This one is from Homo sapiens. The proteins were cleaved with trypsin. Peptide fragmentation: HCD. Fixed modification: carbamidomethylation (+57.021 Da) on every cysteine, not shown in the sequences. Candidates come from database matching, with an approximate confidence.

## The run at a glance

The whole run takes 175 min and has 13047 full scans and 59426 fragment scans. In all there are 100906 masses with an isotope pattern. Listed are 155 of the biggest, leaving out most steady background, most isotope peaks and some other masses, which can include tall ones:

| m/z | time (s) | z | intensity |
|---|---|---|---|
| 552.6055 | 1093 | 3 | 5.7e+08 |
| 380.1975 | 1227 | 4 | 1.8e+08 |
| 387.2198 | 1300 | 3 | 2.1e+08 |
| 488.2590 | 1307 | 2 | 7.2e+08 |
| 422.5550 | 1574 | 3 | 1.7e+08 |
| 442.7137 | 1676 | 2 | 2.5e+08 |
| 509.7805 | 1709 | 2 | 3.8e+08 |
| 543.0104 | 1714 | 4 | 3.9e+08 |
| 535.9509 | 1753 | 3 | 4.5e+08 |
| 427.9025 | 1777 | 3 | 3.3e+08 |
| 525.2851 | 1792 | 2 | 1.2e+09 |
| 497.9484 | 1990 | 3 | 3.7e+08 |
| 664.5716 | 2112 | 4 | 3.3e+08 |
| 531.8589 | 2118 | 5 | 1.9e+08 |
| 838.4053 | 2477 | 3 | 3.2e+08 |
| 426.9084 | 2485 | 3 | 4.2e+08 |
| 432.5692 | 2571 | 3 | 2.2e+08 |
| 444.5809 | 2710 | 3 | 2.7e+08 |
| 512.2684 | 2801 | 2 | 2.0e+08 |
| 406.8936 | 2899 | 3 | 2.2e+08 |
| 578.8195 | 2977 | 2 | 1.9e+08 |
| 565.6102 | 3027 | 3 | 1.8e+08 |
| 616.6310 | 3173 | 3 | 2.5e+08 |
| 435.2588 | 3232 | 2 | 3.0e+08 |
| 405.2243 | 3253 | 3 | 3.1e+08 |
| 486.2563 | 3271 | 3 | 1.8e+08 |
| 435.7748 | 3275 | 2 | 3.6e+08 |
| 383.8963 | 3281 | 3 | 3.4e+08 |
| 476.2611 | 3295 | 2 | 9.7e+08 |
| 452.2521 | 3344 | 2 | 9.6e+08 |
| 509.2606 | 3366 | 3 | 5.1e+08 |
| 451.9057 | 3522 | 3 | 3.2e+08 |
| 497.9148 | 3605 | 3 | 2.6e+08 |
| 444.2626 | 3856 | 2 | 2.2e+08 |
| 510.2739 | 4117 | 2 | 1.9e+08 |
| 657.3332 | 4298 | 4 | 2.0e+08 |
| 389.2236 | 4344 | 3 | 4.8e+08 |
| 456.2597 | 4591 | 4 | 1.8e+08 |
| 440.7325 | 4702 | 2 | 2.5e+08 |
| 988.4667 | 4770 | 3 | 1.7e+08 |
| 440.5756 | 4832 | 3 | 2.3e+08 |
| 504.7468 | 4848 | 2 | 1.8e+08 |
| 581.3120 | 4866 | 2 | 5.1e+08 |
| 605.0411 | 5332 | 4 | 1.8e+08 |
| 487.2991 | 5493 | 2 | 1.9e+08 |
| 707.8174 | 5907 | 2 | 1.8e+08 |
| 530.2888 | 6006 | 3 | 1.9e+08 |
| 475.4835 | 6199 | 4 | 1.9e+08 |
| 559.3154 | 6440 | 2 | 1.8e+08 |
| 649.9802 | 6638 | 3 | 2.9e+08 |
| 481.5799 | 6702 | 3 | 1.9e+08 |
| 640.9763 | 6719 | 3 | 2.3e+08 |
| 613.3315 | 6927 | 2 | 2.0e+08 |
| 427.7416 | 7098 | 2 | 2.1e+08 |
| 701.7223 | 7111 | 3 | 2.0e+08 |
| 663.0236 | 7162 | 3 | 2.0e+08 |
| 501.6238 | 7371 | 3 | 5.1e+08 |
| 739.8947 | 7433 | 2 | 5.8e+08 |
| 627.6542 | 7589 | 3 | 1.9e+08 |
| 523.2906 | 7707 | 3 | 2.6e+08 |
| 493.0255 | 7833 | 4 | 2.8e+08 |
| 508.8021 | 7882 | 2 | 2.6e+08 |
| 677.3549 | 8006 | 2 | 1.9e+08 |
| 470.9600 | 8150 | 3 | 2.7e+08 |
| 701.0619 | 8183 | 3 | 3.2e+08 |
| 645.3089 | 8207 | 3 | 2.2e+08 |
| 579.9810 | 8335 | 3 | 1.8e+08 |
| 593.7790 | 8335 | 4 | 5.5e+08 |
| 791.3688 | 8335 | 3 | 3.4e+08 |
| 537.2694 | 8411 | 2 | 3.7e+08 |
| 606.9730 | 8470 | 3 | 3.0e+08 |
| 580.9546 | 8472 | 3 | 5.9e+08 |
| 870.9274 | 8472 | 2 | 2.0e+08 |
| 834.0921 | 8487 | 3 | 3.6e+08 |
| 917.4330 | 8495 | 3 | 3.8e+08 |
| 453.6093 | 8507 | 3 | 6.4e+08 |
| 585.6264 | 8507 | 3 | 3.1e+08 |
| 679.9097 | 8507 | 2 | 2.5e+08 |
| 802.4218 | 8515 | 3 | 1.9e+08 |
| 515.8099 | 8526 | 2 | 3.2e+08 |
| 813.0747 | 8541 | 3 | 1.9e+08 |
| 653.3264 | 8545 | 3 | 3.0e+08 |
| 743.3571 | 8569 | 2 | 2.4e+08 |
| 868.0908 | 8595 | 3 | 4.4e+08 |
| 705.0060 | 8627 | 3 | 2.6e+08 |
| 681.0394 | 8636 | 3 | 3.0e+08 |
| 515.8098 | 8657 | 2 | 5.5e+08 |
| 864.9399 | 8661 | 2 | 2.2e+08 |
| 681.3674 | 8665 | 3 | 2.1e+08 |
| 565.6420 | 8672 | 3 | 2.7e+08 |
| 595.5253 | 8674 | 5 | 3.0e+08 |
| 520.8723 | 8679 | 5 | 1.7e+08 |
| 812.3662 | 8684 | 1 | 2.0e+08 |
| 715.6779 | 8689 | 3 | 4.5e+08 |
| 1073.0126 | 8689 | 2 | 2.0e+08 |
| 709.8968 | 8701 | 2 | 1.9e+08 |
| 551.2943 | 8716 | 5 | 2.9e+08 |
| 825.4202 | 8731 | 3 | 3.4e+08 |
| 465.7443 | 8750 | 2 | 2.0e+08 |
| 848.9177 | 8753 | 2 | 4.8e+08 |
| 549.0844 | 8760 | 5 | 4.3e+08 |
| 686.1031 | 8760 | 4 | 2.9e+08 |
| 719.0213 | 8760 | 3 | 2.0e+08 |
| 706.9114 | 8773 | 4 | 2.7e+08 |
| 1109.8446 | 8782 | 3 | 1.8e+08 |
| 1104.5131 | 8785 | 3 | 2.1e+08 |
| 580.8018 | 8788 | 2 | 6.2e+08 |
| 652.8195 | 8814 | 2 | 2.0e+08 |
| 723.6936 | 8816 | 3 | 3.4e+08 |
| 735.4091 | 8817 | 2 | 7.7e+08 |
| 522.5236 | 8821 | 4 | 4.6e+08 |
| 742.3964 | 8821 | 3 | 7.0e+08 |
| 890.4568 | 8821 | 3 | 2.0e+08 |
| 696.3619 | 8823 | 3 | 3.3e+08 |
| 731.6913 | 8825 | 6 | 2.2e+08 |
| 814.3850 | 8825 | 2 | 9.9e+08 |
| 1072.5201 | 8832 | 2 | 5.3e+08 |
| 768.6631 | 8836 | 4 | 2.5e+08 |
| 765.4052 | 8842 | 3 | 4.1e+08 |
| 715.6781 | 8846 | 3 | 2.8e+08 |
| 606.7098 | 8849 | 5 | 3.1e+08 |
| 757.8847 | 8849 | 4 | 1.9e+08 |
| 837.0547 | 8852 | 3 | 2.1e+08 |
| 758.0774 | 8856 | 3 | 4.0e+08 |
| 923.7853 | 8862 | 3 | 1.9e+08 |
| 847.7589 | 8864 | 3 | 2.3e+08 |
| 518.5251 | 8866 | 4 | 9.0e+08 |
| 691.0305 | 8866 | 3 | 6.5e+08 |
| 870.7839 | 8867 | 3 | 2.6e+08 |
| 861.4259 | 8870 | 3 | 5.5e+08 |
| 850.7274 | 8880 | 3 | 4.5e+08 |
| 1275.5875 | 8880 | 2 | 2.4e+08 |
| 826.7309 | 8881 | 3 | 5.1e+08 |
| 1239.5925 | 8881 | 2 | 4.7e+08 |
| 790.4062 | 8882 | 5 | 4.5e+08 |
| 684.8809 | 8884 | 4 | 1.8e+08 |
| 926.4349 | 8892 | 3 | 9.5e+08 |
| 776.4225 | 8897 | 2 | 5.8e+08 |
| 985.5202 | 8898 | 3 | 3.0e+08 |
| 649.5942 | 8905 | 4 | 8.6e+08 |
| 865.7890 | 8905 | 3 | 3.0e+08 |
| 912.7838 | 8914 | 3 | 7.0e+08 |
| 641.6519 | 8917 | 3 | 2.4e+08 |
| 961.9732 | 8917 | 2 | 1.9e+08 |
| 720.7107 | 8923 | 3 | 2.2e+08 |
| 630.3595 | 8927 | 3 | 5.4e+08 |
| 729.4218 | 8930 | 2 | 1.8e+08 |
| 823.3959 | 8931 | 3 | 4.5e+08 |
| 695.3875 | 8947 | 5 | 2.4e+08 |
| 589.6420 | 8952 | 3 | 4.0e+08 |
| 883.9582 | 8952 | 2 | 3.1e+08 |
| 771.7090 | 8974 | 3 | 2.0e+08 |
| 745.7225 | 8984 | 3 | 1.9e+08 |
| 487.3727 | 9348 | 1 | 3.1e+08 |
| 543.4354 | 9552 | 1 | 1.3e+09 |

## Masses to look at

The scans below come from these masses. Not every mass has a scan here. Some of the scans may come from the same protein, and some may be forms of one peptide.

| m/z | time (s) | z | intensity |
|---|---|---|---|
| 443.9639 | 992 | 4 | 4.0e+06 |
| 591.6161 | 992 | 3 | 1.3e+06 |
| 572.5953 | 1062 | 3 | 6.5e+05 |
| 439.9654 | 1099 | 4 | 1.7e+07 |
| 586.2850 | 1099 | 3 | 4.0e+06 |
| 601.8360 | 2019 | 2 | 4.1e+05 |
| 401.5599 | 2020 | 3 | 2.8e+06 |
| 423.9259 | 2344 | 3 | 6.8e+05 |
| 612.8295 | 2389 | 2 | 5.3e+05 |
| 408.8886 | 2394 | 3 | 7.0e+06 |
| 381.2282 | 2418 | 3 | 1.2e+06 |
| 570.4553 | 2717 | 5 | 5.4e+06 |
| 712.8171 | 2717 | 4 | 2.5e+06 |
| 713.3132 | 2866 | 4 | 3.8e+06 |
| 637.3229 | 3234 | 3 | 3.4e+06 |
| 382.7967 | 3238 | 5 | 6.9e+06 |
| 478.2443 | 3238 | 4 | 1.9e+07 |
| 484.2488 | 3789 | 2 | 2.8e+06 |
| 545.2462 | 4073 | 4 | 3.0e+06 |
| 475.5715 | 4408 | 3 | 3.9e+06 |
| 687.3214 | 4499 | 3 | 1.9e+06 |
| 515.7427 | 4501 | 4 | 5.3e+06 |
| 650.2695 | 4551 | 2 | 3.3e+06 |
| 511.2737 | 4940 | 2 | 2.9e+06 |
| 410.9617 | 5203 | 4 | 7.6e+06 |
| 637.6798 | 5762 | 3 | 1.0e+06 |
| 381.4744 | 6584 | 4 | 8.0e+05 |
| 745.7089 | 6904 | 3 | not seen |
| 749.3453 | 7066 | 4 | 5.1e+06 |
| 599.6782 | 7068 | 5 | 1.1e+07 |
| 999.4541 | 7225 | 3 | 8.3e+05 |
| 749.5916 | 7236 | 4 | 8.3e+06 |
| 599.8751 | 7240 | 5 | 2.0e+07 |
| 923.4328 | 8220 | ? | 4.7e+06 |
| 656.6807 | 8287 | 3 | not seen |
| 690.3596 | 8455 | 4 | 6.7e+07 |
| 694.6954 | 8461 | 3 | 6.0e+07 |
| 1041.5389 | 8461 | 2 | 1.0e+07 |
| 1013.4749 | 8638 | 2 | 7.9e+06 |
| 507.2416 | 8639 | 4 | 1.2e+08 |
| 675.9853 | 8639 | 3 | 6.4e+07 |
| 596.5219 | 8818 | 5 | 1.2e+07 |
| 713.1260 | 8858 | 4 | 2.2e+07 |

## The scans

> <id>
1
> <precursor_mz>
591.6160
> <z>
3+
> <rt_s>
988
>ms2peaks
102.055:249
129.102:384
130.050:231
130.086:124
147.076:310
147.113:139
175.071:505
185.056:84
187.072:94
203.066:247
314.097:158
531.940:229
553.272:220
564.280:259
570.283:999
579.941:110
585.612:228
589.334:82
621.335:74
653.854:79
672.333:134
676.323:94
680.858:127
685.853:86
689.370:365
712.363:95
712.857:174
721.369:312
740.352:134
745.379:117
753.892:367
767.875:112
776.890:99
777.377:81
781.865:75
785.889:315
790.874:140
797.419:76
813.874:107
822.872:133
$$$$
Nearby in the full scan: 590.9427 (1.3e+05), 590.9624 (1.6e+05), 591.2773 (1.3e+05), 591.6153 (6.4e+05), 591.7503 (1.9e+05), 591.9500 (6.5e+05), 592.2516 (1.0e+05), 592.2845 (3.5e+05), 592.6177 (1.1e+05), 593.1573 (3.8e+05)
Peptide candidates:
1. DSEAELQRRHEQM[Oxidation]K	99%
From: Septin-7 (SEPTIN7, Q16181)
Marked peaks: 147.11 y1; 621.34 y9++; 685.85 y10++; 721.37 y11++; 785.89 y12++; 553.27 y13+++; 203.07 b2; 676.32 b11++; 740.35 b12++; 813.87 b13++; 129.10 y1-H2O; 130.09 y1-NH3; 589.33 y9-CH4SO++; 653.85 y10-CH4SO++; 689.37 y11-CH4SO++; 712.36 y11-H2O++; 712.86 y11-NH3++; 753.89 y12-CH4SO++; 776.89 y12-H2O++; 777.38 y12-NH3++; 185.06 b2-H2O; 314.10 b3-H2O; 175.07 a2; 570.28 parent-CH4SO+++; 585.61 parent-H2O+++; 102.06 E immonium

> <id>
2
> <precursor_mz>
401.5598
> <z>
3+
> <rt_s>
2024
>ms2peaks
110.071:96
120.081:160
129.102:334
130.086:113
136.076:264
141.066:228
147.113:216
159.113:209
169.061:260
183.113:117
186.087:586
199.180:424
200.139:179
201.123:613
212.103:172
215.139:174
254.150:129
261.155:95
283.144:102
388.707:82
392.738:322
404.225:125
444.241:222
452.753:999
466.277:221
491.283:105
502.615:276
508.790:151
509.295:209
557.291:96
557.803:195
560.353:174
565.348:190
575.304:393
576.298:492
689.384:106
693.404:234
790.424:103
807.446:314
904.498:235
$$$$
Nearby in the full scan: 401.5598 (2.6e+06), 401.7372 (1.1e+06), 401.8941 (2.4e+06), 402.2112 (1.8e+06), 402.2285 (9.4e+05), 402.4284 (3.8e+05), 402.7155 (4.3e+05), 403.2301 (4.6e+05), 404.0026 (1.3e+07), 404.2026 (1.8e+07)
Peptide candidates:
1. ANLPNQVYRK	99%
From: Septin-7 (SEPTIN7, Q16181)
Marked peaks: 147.11 y1; 466.28 y3; 565.35 y4; 693.40 y5; 807.45 y6; 404.23 y6++; 904.50 y7; 452.75 y7++; 509.30 y8++; 186.09 b2; 129.10 y1-H2O; 130.09 y1-NH3; 790.42 y6-NH3; 444.24 y7-NH3++; 557.80 y9-NH3++; 169.06 b2-NH3; 212.10 int. PN; 136.08 Y immonium

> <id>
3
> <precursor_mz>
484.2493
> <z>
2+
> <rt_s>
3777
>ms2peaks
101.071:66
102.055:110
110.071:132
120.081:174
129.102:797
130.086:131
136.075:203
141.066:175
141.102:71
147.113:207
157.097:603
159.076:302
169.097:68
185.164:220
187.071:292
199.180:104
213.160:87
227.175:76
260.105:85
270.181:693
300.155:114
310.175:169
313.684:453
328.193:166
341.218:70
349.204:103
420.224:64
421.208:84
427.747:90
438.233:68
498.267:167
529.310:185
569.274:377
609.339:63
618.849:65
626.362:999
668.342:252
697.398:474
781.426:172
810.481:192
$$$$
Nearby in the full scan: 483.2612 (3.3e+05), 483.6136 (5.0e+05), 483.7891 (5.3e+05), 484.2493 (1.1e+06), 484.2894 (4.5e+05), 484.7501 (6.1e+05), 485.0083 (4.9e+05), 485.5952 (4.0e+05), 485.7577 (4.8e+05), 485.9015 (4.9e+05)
Peptide candidates:
1. GELVMQYK	99%
From: Diacylglycerol kinase gamma (DGKG, P49619)
Marked peaks: 147.11 y1; 310.18 y2; 438.23 y3; 569.27 y4; 668.34 y5; 781.43 y6; 187.07 b2; 300.16 b3; 129.10 y1-H2O; 130.09 y1-NH3; 420.22 y3-H2O; 421.21 y3-NH3; 159.08 a2; 101.07 Q immonium; 102.06 E immonium; 136.08 Y immonium

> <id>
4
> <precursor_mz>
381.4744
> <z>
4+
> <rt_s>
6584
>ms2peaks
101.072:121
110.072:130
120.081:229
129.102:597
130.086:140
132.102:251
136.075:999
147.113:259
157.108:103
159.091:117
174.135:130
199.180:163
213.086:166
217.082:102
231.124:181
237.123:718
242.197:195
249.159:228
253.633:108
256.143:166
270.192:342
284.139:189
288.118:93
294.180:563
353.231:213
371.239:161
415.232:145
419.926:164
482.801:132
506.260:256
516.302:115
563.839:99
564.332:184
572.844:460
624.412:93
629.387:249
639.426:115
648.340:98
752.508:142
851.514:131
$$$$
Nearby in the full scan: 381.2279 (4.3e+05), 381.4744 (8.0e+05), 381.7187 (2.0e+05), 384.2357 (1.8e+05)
Peptide candidates:
1. TYLIRLQKPDFK via the M+1 peak	99%
From: Ribosome quality control complex subunit NEMF (NEMF, O60524)
Marked peaks: 147.11 y1; 294.18 y2; 506.26 y4; 253.63 y4++; 516.30 y8++; 572.84 y9++; 629.39 y10++; 419.93 y10+++; 129.10 y1-H2O; 130.09 y1-NH3; 563.84 y9-H2O++; 564.33 y9-NH3++; 237.12 a2; 213.09 int. PD; 242.20 int. IR-CO; 270.19 int. IR; 101.07 Q immonium; 120.08 F immonium; 136.08 Y immonium

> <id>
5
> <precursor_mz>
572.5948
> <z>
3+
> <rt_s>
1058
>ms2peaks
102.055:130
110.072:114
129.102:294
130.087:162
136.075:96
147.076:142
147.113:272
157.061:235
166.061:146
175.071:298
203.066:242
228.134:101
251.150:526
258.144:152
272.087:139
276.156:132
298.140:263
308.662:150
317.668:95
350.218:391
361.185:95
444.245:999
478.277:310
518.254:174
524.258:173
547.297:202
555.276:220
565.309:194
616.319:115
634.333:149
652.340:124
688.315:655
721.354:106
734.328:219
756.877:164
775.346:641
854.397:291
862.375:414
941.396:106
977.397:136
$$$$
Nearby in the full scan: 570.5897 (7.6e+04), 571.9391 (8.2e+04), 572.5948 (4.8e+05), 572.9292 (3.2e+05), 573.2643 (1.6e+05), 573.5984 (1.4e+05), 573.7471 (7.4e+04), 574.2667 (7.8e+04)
Peptide candidates:
1. IHVQSSSDSSDEPAEK	99%
From: Cotranscriptional regulator ARB2A (ARB2A, Q8WUF8)
Marked peaks: 147.11 y1; 276.16 y2; 444.25 y4; 688.32 y6; 775.35 y7; 862.38 y8; 977.40 y9; 251.15 b2; 350.22 b3; 478.28 b4; 565.31 b5; 652.34 b6; 854.40 b8; 129.10 y1-H2O; 130.09 y1-NH3; 258.14 y2-H2O; 555.28 y5-H2O; 547.30 b5-H2O; 634.33 b6-H2O; 317.67 b6-H2O++; 361.19 b7-H2O++; 147.08 int. SS-CO; 157.06 int. SS-H2O; 175.07 int. SS; 203.07 int. SD; 228.13 int. VQ; 298.14 int. EPA; 102.06 E immonium; 110.07 H immonium

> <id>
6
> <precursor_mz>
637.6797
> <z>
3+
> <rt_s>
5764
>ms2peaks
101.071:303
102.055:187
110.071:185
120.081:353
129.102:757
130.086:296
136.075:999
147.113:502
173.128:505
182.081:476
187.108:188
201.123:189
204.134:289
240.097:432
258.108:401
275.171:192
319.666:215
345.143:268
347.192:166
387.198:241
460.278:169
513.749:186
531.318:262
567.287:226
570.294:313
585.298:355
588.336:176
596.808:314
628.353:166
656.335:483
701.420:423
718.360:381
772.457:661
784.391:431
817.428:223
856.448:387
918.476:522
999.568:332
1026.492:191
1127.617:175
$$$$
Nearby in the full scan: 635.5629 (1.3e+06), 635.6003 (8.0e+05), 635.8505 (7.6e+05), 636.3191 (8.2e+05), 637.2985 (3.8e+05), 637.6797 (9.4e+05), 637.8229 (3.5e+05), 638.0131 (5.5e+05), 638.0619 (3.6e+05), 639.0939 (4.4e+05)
Peptide candidates:
1. RTEPTAQQNLALQLAEK	99%
From: Eukaryotic translation initiation factor 3 subunit C-like protein (EIF3CL, B5ME19) (or a close relative)
Marked peaks: 147.11 y1; 347.19 y3; 460.28 y4; 588.34 y5; 701.42 y6; 772.46 y7; 999.57 y9; 628.35 y11++; 387.20 b3; 585.30 b5; 656.34 b6; 784.39 b7; 1026.49 b9; 513.75 b9++; 570.29 b10++; 129.10 y1-H2O; 130.09 y1-NH3; 567.29 b5-H2O; 319.67 b6-H2O++; 596.81 b11-H2O++; 101.07 Q immonium; 102.06 E immonium

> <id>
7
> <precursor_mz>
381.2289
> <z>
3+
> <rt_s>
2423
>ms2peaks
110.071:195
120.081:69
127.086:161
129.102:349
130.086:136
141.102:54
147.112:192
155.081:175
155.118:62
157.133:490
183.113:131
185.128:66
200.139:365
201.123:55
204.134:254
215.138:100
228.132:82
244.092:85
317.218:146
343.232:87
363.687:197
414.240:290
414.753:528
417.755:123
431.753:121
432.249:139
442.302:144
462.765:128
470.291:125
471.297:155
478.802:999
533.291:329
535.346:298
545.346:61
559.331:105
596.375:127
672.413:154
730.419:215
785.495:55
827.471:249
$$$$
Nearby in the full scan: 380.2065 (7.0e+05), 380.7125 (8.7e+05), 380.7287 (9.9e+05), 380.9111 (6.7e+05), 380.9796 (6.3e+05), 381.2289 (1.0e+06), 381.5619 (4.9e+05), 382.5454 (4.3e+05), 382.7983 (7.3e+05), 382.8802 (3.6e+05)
Peptide candidates:
1. LNEILQARGK	99%
From: Eukaryotic translation initiation factor 3 subunit C-like protein (EIF3CL, B5ME19) (or a close relative)
Marked peaks: 147.11 y1; 204.13 y2; 559.33 y5; 672.41 y6; 785.50 y7; 228.13 b2; 129.10 y1-H2O; 130.09 y1-NH3; 414.24 y4-NH3; 200.14 a2

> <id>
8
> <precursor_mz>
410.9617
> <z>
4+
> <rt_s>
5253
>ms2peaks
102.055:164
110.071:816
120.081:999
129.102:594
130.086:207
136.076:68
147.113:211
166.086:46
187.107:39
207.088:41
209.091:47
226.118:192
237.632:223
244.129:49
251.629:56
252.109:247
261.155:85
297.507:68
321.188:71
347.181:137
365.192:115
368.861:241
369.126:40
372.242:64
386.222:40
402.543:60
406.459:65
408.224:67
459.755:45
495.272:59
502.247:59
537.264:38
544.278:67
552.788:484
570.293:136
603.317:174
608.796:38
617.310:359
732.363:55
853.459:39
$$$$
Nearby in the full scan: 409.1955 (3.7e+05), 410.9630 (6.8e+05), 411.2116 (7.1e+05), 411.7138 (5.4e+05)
Peptide candidates:
1. HNLHLRFADEFNK	99%
From: Serine hydrolase BPHL (BPHL, Q86WA6)
Marked peaks: 147.11 y1; 261.16 y2; 408.22 y3; 537.26 y4; 570.29 y9++; 252.11 b2; 365.19 b3; 502.25 b4; 251.63 b4++; 386.22 b6++; 459.76 b7++; 495.27 b8++; 552.79 b9++; 368.86 b9+++; 617.31 b10++; 129.10 y1-H2O; 130.09 y1-NH3; 244.13 y2-NH3; 347.18 b3-H2O; 544.28 b9-NH3++; 608.80 b10-NH3++; 406.46 parent-H2O++++; 102.06 E immonium; 110.07 H immonium; 120.08 F immonium

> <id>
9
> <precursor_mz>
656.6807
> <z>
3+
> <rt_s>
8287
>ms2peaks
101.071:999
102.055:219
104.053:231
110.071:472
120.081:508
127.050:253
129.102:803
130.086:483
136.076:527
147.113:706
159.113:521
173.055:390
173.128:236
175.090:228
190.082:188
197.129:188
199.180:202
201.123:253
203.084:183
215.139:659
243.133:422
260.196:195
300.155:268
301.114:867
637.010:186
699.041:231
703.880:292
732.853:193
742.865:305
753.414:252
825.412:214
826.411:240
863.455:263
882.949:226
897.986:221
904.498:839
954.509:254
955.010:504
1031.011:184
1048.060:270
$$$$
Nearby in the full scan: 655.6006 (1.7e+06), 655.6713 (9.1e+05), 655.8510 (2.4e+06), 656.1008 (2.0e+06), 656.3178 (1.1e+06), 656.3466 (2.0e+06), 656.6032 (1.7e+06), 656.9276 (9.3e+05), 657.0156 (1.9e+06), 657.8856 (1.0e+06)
Peptide candidates:
1. LEGYVGFANLPNQVYRK	90%
From: Septin-7 (SEPTIN7, Q16181)
Marked peaks: 147.11 y1; 904.50 y7; 703.88 y12++; 753.41 y13++; 863.46 y15++; 243.13 b2; 300.16 b3; 129.10 y1-H2O; 130.09 y1-NH3; 215.14 a2; 101.07 Q immonium; 102.06 E immonium; 120.08 F immonium; 136.08 Y immonium

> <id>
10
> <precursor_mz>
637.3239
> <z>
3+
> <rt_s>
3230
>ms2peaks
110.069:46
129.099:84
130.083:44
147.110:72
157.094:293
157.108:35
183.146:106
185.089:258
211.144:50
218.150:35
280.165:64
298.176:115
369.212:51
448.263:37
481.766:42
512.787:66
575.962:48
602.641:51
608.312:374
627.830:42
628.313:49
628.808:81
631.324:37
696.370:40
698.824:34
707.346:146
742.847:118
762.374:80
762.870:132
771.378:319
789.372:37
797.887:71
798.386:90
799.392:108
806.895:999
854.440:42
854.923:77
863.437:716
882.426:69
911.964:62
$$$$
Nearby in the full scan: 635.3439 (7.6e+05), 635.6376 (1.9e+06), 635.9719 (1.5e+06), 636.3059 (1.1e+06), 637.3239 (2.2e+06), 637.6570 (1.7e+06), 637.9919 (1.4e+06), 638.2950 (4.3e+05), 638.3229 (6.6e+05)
Peptide candidates:
1. SPLAQMEEERREHVAK	99%
From: Septin-7 (SEPTIN7, Q16181)
Marked peaks: 218.15 y2; 448.26 y7++; 512.79 y8++; 707.35 y11++; 771.38 y12++; 806.90 y13++; 863.44 y14++; 575.96 y14+++; 911.96 y15++; 608.31 y15+++; 298.18 b3; 369.21 b4; 628.31 b6; 882.43 b15++; 762.37 y12-H2O++; 762.87 y12-NH3++; 797.89 y13-H2O++; 798.39 y13-NH3++; 854.44 y14-H2O++; 854.92 y14-NH3++; 280.17 b3-H2O; 631.32 parent-H2O+++; 211.14 int. PL; 110.07 H immonium

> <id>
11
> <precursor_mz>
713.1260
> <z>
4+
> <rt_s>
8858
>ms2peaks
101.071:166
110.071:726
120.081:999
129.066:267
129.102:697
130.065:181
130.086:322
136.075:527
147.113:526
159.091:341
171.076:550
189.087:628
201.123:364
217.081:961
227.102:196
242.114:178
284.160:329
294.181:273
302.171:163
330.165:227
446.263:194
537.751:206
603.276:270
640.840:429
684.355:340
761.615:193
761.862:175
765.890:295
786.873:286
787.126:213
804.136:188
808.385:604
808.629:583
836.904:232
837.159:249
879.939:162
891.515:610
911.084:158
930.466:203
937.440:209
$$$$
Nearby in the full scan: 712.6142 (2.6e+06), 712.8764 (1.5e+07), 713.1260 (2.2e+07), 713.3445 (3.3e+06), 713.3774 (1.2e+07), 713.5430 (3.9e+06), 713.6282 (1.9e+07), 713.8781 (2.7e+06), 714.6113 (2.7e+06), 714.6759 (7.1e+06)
Peptide candidates:
1. STLINSLFLTDLYSPEYPGPSHRIK via the M+1 peak	85%
From: Septin-7 (SEPTIN7, Q16181)
Marked peaks: 147.11 y1; 891.52 y8; 446.26 y8++; 640.84 y11++; 684.36 y12++; 765.89 y13++; 879.94 y15++; 930.47 y16++; 189.09 b2; 302.17 b3; 129.10 y1-H2O; 130.09 y1-NH3; 171.08 b2-H2O; 284.16 b3-H2O; 201.12 int. SL; 217.08 int. TD; 227.10 int. PE; 242.11 int. GPS; 330.17 int. LTD; 110.07 H immonium; 120.08 F immonium; 136.08 Y immonium

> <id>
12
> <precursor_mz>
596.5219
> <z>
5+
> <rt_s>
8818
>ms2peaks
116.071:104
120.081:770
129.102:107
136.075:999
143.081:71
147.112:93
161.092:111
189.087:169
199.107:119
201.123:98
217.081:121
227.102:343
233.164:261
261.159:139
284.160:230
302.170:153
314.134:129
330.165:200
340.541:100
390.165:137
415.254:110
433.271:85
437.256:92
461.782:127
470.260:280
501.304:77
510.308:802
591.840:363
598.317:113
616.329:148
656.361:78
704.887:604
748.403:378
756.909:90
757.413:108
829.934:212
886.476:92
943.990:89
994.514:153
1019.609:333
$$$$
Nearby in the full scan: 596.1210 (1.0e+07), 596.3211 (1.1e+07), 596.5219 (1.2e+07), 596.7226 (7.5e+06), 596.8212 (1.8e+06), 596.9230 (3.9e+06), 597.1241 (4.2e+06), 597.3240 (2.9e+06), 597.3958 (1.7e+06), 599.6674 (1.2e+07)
Peptide candidates:
1. STLINSLFLTDLYSPEYPGPSHRIKK via the M+2 peak	99%
From: Septin-7 (SEPTIN7, Q16181)
Marked peaks: 147.11 y1; 433.27 y7++; 461.78 y8++; 1019.61 y9; 510.31 y9++; 340.54 y9+++; 591.84 y10++; 656.36 y11++; 704.89 y12++; 470.26 y12+++; 748.40 y13++; 829.93 y14++; 886.48 y15++; 943.99 y16++; 994.51 y17++; 189.09 b2; 302.17 b3; 415.25 b4; 616.33 b6; 129.10 y1-H2O; 501.30 y9-H2O++; 284.16 b3-H2O; 598.32 b6-H2O; 161.09 a2; 199.11 int. PE-CO; 201.12 int. SL; 217.08 int. TD; 227.10 int. PE; 233.16 int. LF-CO; 261.16 int. LF; 314.13 int. SPE; 330.17 int. LTD; 390.17 int. PEY; 120.08 F immonium; 136.08 Y immonium

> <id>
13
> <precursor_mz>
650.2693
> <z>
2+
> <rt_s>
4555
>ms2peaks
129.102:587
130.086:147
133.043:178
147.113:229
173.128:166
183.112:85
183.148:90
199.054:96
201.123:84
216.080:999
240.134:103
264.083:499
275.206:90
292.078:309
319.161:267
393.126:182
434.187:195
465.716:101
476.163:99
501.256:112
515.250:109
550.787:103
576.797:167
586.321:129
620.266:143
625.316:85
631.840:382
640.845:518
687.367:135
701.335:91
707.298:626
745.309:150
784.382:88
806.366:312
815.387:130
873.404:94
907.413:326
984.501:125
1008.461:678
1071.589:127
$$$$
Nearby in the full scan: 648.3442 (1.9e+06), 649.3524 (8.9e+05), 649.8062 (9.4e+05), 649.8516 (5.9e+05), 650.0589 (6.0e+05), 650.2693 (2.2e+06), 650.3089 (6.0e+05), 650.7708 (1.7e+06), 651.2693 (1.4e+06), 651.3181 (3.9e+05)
Peptide candidates:
1. CMTTVSWDGDK	99%
From: Retinol-binding protein 1 (RBP1, P09455)
Marked peaks: 147.11 y1; 319.16 y3; 434.19 y4; 620.27 y5; 707.30 y6; 806.37 y7; 907.41 y8; 1008.46 y9; 292.08 b2; 393.13 b3; 129.10 y1-H2O; 130.09 y1-NH3; 476.16 b4-H2O; 133.04 a1; 264.08 a2; 173.13 int. TV-CO; 183.11 int. TV-H2O; 201.12 int. TV

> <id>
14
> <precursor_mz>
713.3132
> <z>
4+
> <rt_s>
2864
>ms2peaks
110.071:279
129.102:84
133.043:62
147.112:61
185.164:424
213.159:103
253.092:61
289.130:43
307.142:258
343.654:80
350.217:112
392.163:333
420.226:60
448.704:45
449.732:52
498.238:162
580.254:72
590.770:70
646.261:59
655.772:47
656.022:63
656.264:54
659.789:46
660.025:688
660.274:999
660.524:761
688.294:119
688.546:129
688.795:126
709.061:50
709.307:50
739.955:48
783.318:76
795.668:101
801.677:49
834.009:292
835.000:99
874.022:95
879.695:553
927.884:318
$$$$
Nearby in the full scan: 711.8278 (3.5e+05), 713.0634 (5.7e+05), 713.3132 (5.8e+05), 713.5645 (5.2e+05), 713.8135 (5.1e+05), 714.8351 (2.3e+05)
Peptide candidates:
1. VIHDVCRN[Deamidated]GECVNDRGSYHCICK via the M+1 peak	90%
From: Fibrillin-1 (FBN1, P35555)
Marked peaks: 147.11 y1; 307.14 y2; 420.23 y3; 580.25 y4; 590.77 y9++; 927.88 y15++; 709.31 y17+++; 795.67 y19+++; 834.01 y20+++; 879.70 y21+++; 660.03 y21++++; 688.29 y22++++; 213.16 b2; 350.22 b3; 498.24 b8++; 129.10 y1-H2O; 289.13 y2-H2O; 185.16 a2; 253.09 int. HD; 110.07 H immonium; 133.04 C(cam) immonium; 660.27 y21++++ M+1; 660.52 y21++++ M+2; 688.55 y22++++ M+1; 688.80 y22++++ M+2

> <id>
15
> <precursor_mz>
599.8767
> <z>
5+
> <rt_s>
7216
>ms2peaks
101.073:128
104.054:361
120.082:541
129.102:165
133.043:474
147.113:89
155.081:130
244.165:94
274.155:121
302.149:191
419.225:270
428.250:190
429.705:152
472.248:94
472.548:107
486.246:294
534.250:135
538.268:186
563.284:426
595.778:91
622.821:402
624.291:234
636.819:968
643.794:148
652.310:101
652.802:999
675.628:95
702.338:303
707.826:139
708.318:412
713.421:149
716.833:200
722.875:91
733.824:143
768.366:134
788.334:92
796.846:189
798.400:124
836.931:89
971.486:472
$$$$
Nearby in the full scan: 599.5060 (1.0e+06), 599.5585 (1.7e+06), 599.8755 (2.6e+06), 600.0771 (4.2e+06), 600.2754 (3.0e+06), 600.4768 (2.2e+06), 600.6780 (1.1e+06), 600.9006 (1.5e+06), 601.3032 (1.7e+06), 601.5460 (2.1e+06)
Peptide candidates:
1. GSCFHRIIPGFMCQGGDFTRHN[Deamidated]GTGGK	95%
From: Peptidyl-prolyl cis-trans isomerase A (PPIA, P62937)
Marked peaks: 147.11 y1; 419.23 y5; 534.25 y6; 538.27 y10++; 595.78 y11++; 624.29 y12++; 652.80 y13++; 716.83 y14++; 796.85 y15++; 675.63 y19+++; 429.71 b7++; 971.49 b8; 486.25 b8++; 563.28 b10++; 636.82 b11++; 702.34 b12++; 129.10 y1-H2O; 643.79 y13-H2O++; 707.83 y14-H2O++; 708.32 y14-NH3++; 788.33 y15-NH3++; 155.08 int. PG; 302.15 int. PGF; 104.05 M immonium; 120.08 F immonium; 133.04 C(cam) immonium

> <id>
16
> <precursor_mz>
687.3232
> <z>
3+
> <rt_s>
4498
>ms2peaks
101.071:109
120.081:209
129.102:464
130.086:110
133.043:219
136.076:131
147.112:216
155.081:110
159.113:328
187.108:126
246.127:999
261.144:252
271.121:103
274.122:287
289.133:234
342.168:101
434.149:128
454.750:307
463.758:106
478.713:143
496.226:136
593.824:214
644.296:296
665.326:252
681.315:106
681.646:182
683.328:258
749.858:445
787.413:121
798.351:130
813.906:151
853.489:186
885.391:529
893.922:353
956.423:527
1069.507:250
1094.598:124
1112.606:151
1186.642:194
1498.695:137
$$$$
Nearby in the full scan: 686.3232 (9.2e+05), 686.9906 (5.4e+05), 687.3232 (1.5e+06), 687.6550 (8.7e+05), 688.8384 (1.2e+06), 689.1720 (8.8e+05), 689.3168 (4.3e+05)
Peptide candidates:
1. CICKPGFQLASDGRYCK	99%
From: Fibrillin-1 (FBN1, P35555)
Marked peaks: 147.11 y1; 683.33 y5; 342.17 y5++; 798.35 y6; 885.39 y7; 956.42 y8; 478.71 y8++; 1069.51 y9; 1498.70 y13; 749.86 y13++; 813.91 y14++; 893.92 y15++; 274.12 b2; 434.15 b3; 496.23 b8++; 129.10 y1-H2O; 130.09 y1-NH3; 289.13 y2-H2O; 133.04 a1; 246.13 a2; 681.32 parent-H2O+++; 681.65 parent-NH3+++; 155.08 int. PG; 101.07 Q immonium; 120.08 F immonium; 136.08 Y immonium

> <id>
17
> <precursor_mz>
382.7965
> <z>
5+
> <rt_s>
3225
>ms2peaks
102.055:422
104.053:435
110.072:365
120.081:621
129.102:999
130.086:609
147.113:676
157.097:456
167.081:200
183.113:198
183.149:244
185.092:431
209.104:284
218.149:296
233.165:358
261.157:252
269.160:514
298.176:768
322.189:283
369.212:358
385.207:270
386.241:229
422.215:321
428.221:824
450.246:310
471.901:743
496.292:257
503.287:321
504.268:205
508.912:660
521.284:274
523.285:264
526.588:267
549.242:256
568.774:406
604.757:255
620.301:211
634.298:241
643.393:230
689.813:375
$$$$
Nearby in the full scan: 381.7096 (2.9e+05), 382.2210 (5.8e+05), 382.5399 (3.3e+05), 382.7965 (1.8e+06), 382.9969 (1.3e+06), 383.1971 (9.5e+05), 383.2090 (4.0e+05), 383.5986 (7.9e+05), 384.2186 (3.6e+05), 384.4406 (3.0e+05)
Same neutral mass as scan 10, at another charge and at about the same time. Shared peaks include scan 10's b3, b4 and y2.
Peptide candidates:
1. SPLAQMEEERREHVAK	99%
From: Septin-7 (SEPTIN7, Q16181)
Marked peaks: 147.11 y1; 218.15 y2; 385.21 y9+++; 428.22 y10+++; 471.90 y11+++; 185.09 b2; 298.18 b3; 369.21 b4; 129.10 y1-H2O; 130.09 y1-NH3; 504.27 y8-NH3++; 167.08 b2-H2O; 157.10 a2; 102.06 E immonium; 104.05 M immonium; 110.07 H immonium

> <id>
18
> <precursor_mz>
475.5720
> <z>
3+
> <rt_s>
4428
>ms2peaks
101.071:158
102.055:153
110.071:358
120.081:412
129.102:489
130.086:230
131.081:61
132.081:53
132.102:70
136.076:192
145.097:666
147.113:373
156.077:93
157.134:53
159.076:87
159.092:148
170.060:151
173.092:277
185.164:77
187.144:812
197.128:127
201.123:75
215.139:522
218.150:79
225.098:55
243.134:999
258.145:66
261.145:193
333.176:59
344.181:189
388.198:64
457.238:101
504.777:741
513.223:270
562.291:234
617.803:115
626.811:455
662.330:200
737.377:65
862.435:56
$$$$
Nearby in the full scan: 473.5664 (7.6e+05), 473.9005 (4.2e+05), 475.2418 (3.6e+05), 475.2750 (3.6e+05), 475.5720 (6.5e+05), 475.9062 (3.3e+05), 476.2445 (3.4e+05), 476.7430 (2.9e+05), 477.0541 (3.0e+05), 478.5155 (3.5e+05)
Peptide candidates:
1. TAEN[Deamidated]FRALSTGEK	98%
From: Peptidyl-prolyl cis-trans isomerase A (PPIA, P62937) (or a close relative)
Marked peaks: 147.11 y1; 333.18 y3; 504.78 y9++; 562.29 y10++; 626.81 y11++; 662.33 y12++; 173.09 b2; 129.10 y1-H2O; 130.09 y1-NH3; 258.15 y2-H2O; 617.80 y11-H2O++; 145.10 a2; 131.08 int. TG-CO; 159.08 int. TG; 201.12 int. LS; 102.06 E immonium; 120.08 F immonium

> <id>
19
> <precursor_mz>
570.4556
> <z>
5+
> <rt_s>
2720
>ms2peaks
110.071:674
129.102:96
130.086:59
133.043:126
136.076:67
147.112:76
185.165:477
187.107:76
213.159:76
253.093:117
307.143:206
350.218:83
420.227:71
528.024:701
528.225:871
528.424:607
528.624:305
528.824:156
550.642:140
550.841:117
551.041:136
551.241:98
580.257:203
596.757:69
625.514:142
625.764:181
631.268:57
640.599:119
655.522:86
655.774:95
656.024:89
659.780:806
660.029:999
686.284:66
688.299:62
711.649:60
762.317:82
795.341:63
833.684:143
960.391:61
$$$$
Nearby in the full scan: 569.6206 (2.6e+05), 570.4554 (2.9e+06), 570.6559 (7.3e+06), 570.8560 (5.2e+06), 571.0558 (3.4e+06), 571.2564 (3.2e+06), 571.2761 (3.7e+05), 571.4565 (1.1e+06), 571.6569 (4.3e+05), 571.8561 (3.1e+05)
Peptide candidates:
1. VIHDVCRNGECVNDRGSYHCICK	90%
From: Fibrillin-1 (FBN1, P35555)
Marked peaks: 147.11 y1; 307.14 y2; 420.23 y3; 580.26 y4; 762.32 y18+++; 795.34 y19+++; 833.68 y20+++; 528.02 y21^5; 550.64 y22^5; 213.16 b2; 350.22 b3; 129.10 y1-H2O; 130.09 y1-NH3; 185.17 a2; 110.07 H immonium; 133.04 C(cam) immonium; 136.08 Y immonium; 528.23 y21^5 M+1; 528.42 y21^5 M+2; 528.62 y21^5 M+3; 550.84 y22^5 M+1; 551.04 y22^5 M+2; 551.24 y22^5 M+3

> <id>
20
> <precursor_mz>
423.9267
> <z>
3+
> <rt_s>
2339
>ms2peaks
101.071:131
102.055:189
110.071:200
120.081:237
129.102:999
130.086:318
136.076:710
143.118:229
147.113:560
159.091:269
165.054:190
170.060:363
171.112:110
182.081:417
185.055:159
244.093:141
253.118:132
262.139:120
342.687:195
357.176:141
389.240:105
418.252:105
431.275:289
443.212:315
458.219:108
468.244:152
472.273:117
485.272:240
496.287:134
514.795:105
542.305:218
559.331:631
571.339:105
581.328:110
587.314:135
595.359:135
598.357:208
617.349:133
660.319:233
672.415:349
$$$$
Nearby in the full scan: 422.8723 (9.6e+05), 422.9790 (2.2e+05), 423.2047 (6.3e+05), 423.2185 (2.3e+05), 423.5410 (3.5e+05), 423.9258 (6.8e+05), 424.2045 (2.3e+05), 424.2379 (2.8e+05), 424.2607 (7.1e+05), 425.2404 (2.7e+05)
Compared with scan 7, this peptide measures about 128.09 Da heavier. Recurring here: scan 7's y1, y5 and y6.
Peptide candidates:
1. KLNEILQARGK	99%
From: Eukaryotic translation initiation factor 3 subunit C-like protein (EIF3CL, B5ME19) (or a close relative)
Marked peaks: 147.11 y1; 431.28 y4; 559.33 y5; 672.42 y6; 514.80 y9++; 571.34 y10++; 485.27 b4; 598.36 b5; 129.10 y1-H2O; 130.09 y1-NH3; 542.31 y5-NH3; 468.24 b4-NH3; 581.33 b5-NH3; 418.25 parent-NH3+++; 357.18 int. LNE; 101.07 Q immonium; 102.06 E immonium

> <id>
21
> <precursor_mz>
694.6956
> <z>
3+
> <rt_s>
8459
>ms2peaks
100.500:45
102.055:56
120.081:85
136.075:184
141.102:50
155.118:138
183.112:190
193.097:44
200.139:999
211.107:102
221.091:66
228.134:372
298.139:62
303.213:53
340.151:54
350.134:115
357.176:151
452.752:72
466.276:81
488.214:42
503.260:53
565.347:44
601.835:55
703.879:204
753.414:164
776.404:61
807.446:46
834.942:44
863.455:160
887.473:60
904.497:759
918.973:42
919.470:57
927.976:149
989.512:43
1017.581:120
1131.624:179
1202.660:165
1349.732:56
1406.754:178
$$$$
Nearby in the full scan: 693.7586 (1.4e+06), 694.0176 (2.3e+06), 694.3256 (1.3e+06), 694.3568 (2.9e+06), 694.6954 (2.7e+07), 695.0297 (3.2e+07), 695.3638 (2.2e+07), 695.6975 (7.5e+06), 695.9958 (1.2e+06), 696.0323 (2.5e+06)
Against scan 9, this peptide measures about 114.04 Da heavier. Recurring here: that scan's y7, y12++, y13++ and y15++. Shifted by that mass: that scan's b2 to 357.18 (b3 here).
Peptide candidates:
1. NLEGYVGFANLPNQVYRK	99%
From: Septin-7 (SEPTIN7, Q16181)
Marked peaks: 303.21 y2; 466.28 y3; 565.35 y4; 807.45 y6; 904.50 y7; 452.75 y7++; 1017.58 y8; 1131.62 y9; 1202.66 y10; 601.84 y10++; 1349.73 y11; 1406.75 y12; 703.88 y12++; 753.41 y13++; 834.94 y14++; 863.46 y15++; 927.98 y16++; 228.13 b2; 357.18 b3; 887.47 y7-NH3; 918.97 y16-H2O++; 919.47 y16-NH3++; 211.11 b2-NH3; 340.15 b3-NH3; 200.14 a2; 193.10 int. GY-CO; 221.09 int. GY; 350.13 int. EGY; 102.06 E immonium; 120.08 F immonium; 136.08 Y immonium

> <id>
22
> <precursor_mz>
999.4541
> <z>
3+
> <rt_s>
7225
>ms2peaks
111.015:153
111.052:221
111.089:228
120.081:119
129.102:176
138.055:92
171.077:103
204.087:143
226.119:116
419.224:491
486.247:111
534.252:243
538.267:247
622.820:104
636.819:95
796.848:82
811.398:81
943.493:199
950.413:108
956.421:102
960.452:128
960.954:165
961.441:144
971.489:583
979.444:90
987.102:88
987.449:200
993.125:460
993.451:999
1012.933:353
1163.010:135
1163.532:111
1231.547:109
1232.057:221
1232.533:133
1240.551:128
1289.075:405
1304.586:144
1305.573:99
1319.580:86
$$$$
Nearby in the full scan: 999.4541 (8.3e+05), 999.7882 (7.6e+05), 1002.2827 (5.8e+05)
Peptide candidates:
1. GSCFHRIIPGFMCQGGDFTRHN[Deamidated]GTGGK via the M+1 peak	85%
From: Peptidyl-prolyl cis-trans isomerase A (PPIA, P62937)
Marked peaks: 419.22 y5; 534.25 y6; 538.27 y10++; 1304.59 y13; 796.85 y15++; 1012.93 y19++; 971.49 b8; 486.25 b8++; 636.82 b11++; 1163.01 b20++; 1231.55 b21++; 1289.08 b22++; 129.10 y1-H2O; 943.49 a8; 993.13 parent-H2O+++; 993.45 parent-NH3+++; 120.08 F immonium; 1232.06 b21++ M+1

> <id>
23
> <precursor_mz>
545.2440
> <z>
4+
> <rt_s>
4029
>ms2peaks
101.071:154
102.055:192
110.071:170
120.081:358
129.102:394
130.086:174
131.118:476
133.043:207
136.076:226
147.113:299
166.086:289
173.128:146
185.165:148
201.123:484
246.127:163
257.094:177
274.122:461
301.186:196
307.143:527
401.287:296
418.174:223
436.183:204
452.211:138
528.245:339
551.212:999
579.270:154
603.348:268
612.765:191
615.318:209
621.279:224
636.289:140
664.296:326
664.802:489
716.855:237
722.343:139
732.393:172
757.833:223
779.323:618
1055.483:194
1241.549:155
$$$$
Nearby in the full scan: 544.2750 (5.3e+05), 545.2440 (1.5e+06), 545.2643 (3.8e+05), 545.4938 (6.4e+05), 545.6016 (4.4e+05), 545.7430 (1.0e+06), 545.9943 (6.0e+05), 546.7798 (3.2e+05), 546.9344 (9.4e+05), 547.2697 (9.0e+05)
Peptide candidates:
1. LCPHGRGFMTNGADIDECK	99%
From: Fibrillin-1 (FBN1, P35555)
Marked peaks: 147.11 y1; 307.14 y2; 436.18 y3; 551.21 y4; 664.30 y5; 779.32 y6; 274.12 b2; 579.27 b10++; 636.29 b11++; 664.80 b12++; 757.83 b14++; 129.10 y1-H2O; 130.09 y1-NH3; 418.17 y3-H2O; 246.13 a2; 102.06 E immonium; 110.07 H immonium; 120.08 F immonium; 133.04 C(cam) immonium

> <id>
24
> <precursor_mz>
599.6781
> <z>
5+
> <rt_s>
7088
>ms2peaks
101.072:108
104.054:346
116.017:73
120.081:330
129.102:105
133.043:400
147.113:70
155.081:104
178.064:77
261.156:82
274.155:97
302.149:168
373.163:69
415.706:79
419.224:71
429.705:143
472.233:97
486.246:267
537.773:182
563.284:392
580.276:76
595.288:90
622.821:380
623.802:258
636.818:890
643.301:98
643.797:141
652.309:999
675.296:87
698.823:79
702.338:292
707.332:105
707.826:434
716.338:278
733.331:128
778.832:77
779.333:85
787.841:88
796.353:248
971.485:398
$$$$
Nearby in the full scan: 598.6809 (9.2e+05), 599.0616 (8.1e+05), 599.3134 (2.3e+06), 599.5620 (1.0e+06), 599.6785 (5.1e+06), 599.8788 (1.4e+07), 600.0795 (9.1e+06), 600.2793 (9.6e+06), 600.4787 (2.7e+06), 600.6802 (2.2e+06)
Against scan 15, this peptide measures about 0.99 Da lighter. Recurring here: scan 15's b7++, b8, b8++, b10++, b11++, b12++, y1 and y5. Shifted by that mass, divided by the ion's charge: that scan's y10++ to 537.77, y11++ to 595.29, y12++ to 623.80, y13++ to 652.31, y14++ to 716.34.
Peptide candidates:
1. GSCFHRIIPGFMCQGGDFTRHNGTGGK	99%
From: Peptidyl-prolyl cis-trans isomerase A (PPIA, P62937)
Marked peaks: 147.11 y1; 261.16 y3; 419.22 y5; 537.77 y10++; 595.29 y11++; 623.80 y12++; 652.31 y13++; 716.34 y14++; 796.35 y15++; 675.30 y19+++; 373.16 b6++; 429.71 b7++; 971.49 b8; 486.25 b8++; 563.28 b10++; 636.82 b11++; 702.34 b12++; 129.10 y1-H2O; 643.30 y13-H2O++; 643.80 y13-NH3++; 707.33 y14-H2O++; 707.83 y14-NH3++; 787.84 y15-NH3++; 155.08 int. PG; 302.15 int. PGF; 104.05 M immonium; 120.08 F immonium; 133.04 C(cam) immonium

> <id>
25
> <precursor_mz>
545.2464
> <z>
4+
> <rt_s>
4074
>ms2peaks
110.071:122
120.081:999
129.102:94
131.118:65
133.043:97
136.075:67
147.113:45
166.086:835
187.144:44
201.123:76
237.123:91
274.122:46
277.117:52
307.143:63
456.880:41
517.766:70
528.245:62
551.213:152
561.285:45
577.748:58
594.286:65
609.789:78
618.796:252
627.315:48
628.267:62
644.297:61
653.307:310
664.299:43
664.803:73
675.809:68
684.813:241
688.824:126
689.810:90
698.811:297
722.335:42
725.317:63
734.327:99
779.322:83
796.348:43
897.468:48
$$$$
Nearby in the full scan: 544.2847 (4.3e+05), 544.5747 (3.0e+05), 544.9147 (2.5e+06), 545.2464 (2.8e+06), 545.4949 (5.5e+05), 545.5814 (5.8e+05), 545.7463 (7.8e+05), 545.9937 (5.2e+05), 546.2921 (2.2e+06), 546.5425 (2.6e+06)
Same precursor as scan 23. The peaks in common include that scan's b2, b12++, y1, y2, y4, y5 and y6.
Peptide candidates:
1. LCPHGRGFMTNGADIDECK	90%
From: Fibrillin-1 (FBN1, P35555)
Marked peaks: 147.11 y1; 307.14 y2; 551.21 y4; 664.30 y5; 779.32 y6; 274.12 b2; 664.80 b12++; 129.10 y1-H2O; 110.07 H immonium; 120.08 F immonium; 133.04 C(cam) immonium

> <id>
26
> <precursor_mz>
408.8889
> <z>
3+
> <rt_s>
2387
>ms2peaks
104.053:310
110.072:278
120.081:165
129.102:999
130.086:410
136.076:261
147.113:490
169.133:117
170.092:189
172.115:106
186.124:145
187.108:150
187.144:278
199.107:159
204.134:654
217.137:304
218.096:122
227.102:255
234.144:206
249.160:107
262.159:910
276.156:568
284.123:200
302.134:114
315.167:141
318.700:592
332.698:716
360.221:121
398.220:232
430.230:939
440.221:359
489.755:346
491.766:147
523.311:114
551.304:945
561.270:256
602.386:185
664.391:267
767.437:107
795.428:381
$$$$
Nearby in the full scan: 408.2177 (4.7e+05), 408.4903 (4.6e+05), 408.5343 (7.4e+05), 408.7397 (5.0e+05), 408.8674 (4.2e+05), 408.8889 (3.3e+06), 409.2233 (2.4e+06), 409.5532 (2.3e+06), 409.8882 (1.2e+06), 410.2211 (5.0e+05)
Peptide candidates:
1. GSRLHLMPEGK	99%
From: Serine hydrolase BPHL (BPHL, Q86WA6)
Marked peaks: 147.11 y1; 204.13 y2; 430.23 y4; 561.27 y5; 551.30 b5; 276.16 b5++; 664.39 b6; 332.70 b6++; 795.43 b7; 398.22 b7++; 129.10 y1-H2O; 130.09 y1-NH3; 186.12 y2-H2O; 187.11 y2-NH3; 315.17 y3-H2O; 523.31 a5; 767.44 a7; 199.11 int. PE-CO; 227.10 int. PE; 284.12 int. PEG; 104.05 M immonium; 110.07 H immonium

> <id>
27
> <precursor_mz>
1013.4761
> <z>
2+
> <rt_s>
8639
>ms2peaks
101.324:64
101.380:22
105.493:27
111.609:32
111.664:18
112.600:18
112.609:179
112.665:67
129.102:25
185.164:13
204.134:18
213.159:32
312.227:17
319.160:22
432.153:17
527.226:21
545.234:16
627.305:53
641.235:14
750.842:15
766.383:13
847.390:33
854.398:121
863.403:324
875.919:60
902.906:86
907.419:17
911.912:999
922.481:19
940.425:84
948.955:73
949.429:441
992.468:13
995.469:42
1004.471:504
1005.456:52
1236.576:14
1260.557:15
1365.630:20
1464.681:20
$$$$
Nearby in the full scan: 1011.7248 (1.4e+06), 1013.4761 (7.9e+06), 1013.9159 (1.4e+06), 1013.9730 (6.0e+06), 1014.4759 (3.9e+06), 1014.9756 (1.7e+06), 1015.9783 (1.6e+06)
Peptide candidates:
1. EGMNIVEAMERFGSRN[Deamidated]GK	90%
From: Peptidyl-prolyl cis-trans isomerase A (PPIA, P62937)
Marked peaks: 204.13 y2; 319.16 y3; 766.38 y7; 922.48 y8; 627.31 y11++; 948.96 y17++; 432.15 b4; 545.23 b5; 1260.56 b11; 854.40 b15++; 911.91 b16++; 940.43 b17++; 129.10 y1-H2O; 1236.58 y11-NH3; 527.23 b5-H2O; 902.91 b16-H2O++; 1004.47 parent-H2O++; 185.16 int. IV-CO; 213.16 int. IV

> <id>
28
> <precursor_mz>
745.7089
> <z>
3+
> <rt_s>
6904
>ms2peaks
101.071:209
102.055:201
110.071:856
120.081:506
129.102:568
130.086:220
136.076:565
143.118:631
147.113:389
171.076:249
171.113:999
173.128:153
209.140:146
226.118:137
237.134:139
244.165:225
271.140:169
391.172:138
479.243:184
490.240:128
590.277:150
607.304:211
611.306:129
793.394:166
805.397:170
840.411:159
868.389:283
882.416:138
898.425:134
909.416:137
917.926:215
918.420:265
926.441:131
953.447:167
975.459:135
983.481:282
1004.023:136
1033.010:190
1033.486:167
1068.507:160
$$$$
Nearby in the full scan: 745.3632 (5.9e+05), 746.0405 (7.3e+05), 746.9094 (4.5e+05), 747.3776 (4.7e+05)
Peptide candidates:
1. VAVNGVQLHYQQTGEGDHAVL	85%
From: Serine hydrolase BPHL (BPHL, Q86WA6)
Marked peaks: 611.31 y6; 898.43 y9; 926.44 y17++; 983.48 y18++; 1033.01 y19++; 1068.51 y20++; 171.11 b2; 917.93 y17-NH3++; 143.12 a2; 271.14 int. VNG; 101.07 Q immonium; 102.06 E immonium; 110.07 H immonium; 136.08 Y immonium; 918.42 y17-NH3++ M+1

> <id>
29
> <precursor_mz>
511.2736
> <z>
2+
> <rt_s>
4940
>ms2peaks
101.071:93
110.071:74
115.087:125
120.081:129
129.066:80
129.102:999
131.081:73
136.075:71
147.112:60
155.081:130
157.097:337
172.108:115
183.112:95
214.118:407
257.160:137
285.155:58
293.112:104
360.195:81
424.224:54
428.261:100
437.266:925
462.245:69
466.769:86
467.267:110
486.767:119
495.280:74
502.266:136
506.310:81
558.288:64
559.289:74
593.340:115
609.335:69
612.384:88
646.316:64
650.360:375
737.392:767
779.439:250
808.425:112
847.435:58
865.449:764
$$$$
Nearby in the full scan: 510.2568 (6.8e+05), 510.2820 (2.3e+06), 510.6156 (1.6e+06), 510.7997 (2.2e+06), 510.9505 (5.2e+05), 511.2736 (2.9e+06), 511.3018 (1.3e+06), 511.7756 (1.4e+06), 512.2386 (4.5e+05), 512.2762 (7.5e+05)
Peptide candidates:
1. GVGASGSFRLA	99%
From: Histone H1.0 (H1-0, P07305)
Marked peaks: 506.31 y4; 593.34 y5; 650.36 y6; 737.39 y7; 808.43 y8; 865.45 y9; 157.10 b2; 214.12 b3; 285.16 b4; 360.20 y7-H2O++; 847.44 y9-H2O; 424.22 y9-H2O++; 129.10 a2; 257.16 a4; 502.27 parent-H2O++; 101.07 int. GA-CO; 129.07 int. GA; 120.08 F immonium

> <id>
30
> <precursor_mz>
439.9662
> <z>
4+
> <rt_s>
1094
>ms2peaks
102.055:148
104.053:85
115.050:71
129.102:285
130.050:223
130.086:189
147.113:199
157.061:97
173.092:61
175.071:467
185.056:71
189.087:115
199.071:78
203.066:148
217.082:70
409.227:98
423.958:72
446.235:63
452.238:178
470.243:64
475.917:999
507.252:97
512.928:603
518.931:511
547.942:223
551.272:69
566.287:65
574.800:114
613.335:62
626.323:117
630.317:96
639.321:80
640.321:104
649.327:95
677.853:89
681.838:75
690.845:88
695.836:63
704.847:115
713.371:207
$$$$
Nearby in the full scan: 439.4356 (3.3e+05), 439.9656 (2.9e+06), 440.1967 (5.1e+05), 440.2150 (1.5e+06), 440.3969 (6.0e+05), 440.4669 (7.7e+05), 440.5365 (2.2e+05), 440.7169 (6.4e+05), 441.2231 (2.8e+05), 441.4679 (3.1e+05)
Against scan 1, the neutral mass is about 15.99 Da lighter. Recurring here: that scan's b2 and y1. Shifted by that mass, divided by the ion's charge: that scan's y9++ to 613.34, y10++ to 677.85, y11++ to 713.37, y13+++ to 547.94.
Peptide candidates:
1. DSEAELQRRHEQMK	90%
From: Septin-7 (SEPTIN7, Q16181)
Marked peaks: 147.11 y1; 613.34 y9++; 409.23 y9+++; 677.85 y10++; 452.24 y10+++; 713.37 y11++; 475.92 y11+++; 518.93 y12+++; 547.94 y13+++; 203.07 b2; 129.10 y1-H2O; 130.09 y1-NH3; 185.06 b2-H2O; 175.07 a2; 189.09 int. SE-CO; 199.07 int. SE-H2O; 217.08 int. SE; 551.27 int. RHEQ; 102.06 E immonium; 104.05 M immonium

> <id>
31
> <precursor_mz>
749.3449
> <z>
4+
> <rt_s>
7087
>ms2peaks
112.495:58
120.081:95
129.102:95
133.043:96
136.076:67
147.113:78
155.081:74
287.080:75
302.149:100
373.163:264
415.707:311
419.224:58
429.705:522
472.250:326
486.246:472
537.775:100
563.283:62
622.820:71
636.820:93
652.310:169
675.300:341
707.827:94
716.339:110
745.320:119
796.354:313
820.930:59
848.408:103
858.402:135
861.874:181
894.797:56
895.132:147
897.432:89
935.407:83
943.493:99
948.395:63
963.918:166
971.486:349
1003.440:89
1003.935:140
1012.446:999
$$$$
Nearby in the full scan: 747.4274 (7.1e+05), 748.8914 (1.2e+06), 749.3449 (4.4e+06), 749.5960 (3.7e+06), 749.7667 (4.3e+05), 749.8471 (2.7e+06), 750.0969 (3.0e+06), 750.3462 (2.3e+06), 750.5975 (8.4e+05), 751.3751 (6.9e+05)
Same neutral mass as scan 24, at another charge and at about the same time. Shared peaks include that scan's b11++, y1, y5, y10++, y13++, y14++, y15++ and y19+++.
Peptide candidates:
1. GSCFHRIIPGFMCQGGDFTRHNGTGGK	98%
From: Peptidyl-prolyl cis-trans isomerase A (PPIA, P62937)
Marked peaks: 147.11 y1; 419.22 y5; 537.78 y10++; 652.31 y13++; 716.34 y14++; 796.35 y15++; 861.87 y16++; 935.41 y17++; 963.92 y18++; 1012.45 y19++; 675.30 y19+++; 848.41 y23+++; 897.43 y24+++; 745.32 b6; 373.16 b6++; 858.40 b7; 429.71 b7++; 971.49 b8; 486.25 b8++; 563.28 b10++; 636.82 b11++; 129.10 y1-H2O; 707.83 y14-NH3++; 1003.44 y19-H2O++; 1003.94 y19-NH3++; 287.08 b3-H2O; 943.49 a8; 155.08 int. PG; 302.15 int. PGF; 120.08 F immonium; 133.04 C(cam) immonium

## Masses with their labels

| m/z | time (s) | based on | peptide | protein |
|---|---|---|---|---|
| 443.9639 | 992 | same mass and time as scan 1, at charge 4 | DSEAELQRRHEQM[Oxidation]K | SEPTIN7 |
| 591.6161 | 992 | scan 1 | DSEAELQRRHEQM[Oxidation]K | SEPTIN7 |
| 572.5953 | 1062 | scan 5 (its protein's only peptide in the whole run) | IHVQSSSDSSDEPAEK | ARB2A (rests on one peptide) |
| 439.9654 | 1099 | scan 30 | DSEAELQRRHEQMK | SEPTIN7 |
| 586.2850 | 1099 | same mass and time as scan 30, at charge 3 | DSEAELQRRHEQMK | SEPTIN7 |
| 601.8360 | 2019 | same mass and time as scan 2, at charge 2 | ANLPNQVYRK | SEPTIN7 |
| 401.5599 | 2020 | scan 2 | ANLPNQVYRK | SEPTIN7 |
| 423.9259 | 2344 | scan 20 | KLNEILQARGK | EIF3CL (or a close relative) |
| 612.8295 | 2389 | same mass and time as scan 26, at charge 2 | GSRLHLMPEGK | BPHL |
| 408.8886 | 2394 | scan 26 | GSRLHLMPEGK | BPHL |
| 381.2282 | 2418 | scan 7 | LNEILQARGK | EIF3CL (or a close relative) |
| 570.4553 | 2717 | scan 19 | VIHDVCRNGECVNDRGSYHCICK | FBN1 |
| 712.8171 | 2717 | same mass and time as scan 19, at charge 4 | VIHDVCRNGECVNDRGSYHCICK | FBN1 |
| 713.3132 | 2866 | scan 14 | VIHDVCRN[Deamidated]GECVNDRGSYHCICK via the M+1 peak | FBN1 |
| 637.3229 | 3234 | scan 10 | SPLAQMEEERREHVAK | SEPTIN7 |
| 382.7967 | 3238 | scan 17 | SPLAQMEEERREHVAK | SEPTIN7 |
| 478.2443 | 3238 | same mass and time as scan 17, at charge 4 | SPLAQMEEERREHVAK | SEPTIN7 |
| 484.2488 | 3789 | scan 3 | GELVMQYK | DGKG |
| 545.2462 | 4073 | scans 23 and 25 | LCPHGRGFMTNGADIDECK | FBN1 |
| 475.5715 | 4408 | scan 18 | TAEN[Deamidated]FRALSTGEK | PPIA (or a close relative) |
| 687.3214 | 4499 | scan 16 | CICKPGFQLASDGRYCK | FBN1 |
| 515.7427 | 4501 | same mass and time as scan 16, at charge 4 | CICKPGFQLASDGRYCK | FBN1 |
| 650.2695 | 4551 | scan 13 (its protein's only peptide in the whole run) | CMTTVSWDGDK | RBP1 (rests on one peptide) |
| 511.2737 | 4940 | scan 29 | GVGASGSFRLA | H1-0 |
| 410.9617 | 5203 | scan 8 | HNLHLRFADEFNK | BPHL |
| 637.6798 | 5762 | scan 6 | RTEPTAQQNLALQLAEK | EIF3CL (or a close relative) |
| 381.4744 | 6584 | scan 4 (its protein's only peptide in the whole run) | TYLIRLQKPDFK via the M+1 peak | NEMF (rests on one peptide) |
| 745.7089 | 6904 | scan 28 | VAVNGVQLHYQQTGEGDHAVL | BPHL |
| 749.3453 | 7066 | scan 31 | GSCFHRIIPGFMCQGGDFTRHNGTGGK | PPIA |
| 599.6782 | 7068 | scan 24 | GSCFHRIIPGFMCQGGDFTRHNGTGGK | PPIA |
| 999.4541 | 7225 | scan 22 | GSCFHRIIPGFMCQGGDFTRHN[Deamidated]GTGGK via the M+1 peak | PPIA |
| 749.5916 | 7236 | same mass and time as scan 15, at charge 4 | GSCFHRIIPGFMCQGGDFTRHN[Deamidated]GTGGK | PPIA |
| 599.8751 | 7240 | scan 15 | GSCFHRIIPGFMCQGGDFTRHN[Deamidated]GTGGK | PPIA |
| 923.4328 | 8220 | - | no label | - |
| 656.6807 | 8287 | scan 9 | LEGYVGFANLPNQVYRK | SEPTIN7 |
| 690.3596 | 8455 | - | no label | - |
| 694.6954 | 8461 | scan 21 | NLEGYVGFANLPNQVYRK | SEPTIN7 |
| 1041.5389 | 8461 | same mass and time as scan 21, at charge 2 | NLEGYVGFANLPNQVYRK | SEPTIN7 |
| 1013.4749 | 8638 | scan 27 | EGMNIVEAMERFGSRN[Deamidated]GK | PPIA |
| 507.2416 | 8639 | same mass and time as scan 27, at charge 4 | EGMNIVEAMERFGSRN[Deamidated]GK | PPIA |
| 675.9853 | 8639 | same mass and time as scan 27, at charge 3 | EGMNIVEAMERFGSRN[Deamidated]GK | PPIA |
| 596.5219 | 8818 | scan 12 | STLINSLFLTDLYSPEYPGPSHRIKK via the M+2 peak | SEPTIN7 |
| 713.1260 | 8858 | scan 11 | STLINSLFLTDLYSPEYPGPSHRIK via the M+1 peak | SEPTIN7 |

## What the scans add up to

- Scans 1, 2, 9, 10, 11, 12, 17, 21 and 30: 7 peptides of Septin-7 (SEPTIN7, Q16181). These scans cover residues 26-43, 64-89, 334-349 and 374-387 of its 437 residues.
- Scans 6, 7 and 20: 3 peptides of Eukaryotic translation initiation factor 3 subunit C-like protein (EIF3CL, B5ME19). These scans cover residues 333-343 and 847-863 of its 914 residues. Each could also come from a close relative.
- Scans 8, 26 and 28: 3 peptides of Serine hydrolase BPHL (BPHL, Q86WA6). These scans cover residues 44-64 and 261-284 of its 291 residues.
- Scans 14, 16, 19, 23 and 25: 3 peptides of Fibrillin-1 (FBN1, P35555). These scans cover residues 596-612 and 2389-2430 of its 2871 residues.
- Scans 15, 18, 22, 24, 27 and 31: 3 peptides of Peptidyl-prolyl cis-trans isomerase A (PPIA, P62937). These scans cover residues 32-44, 50-76 and 134-151 of its 165 residues. 1 of the peptides could also come from a close relative.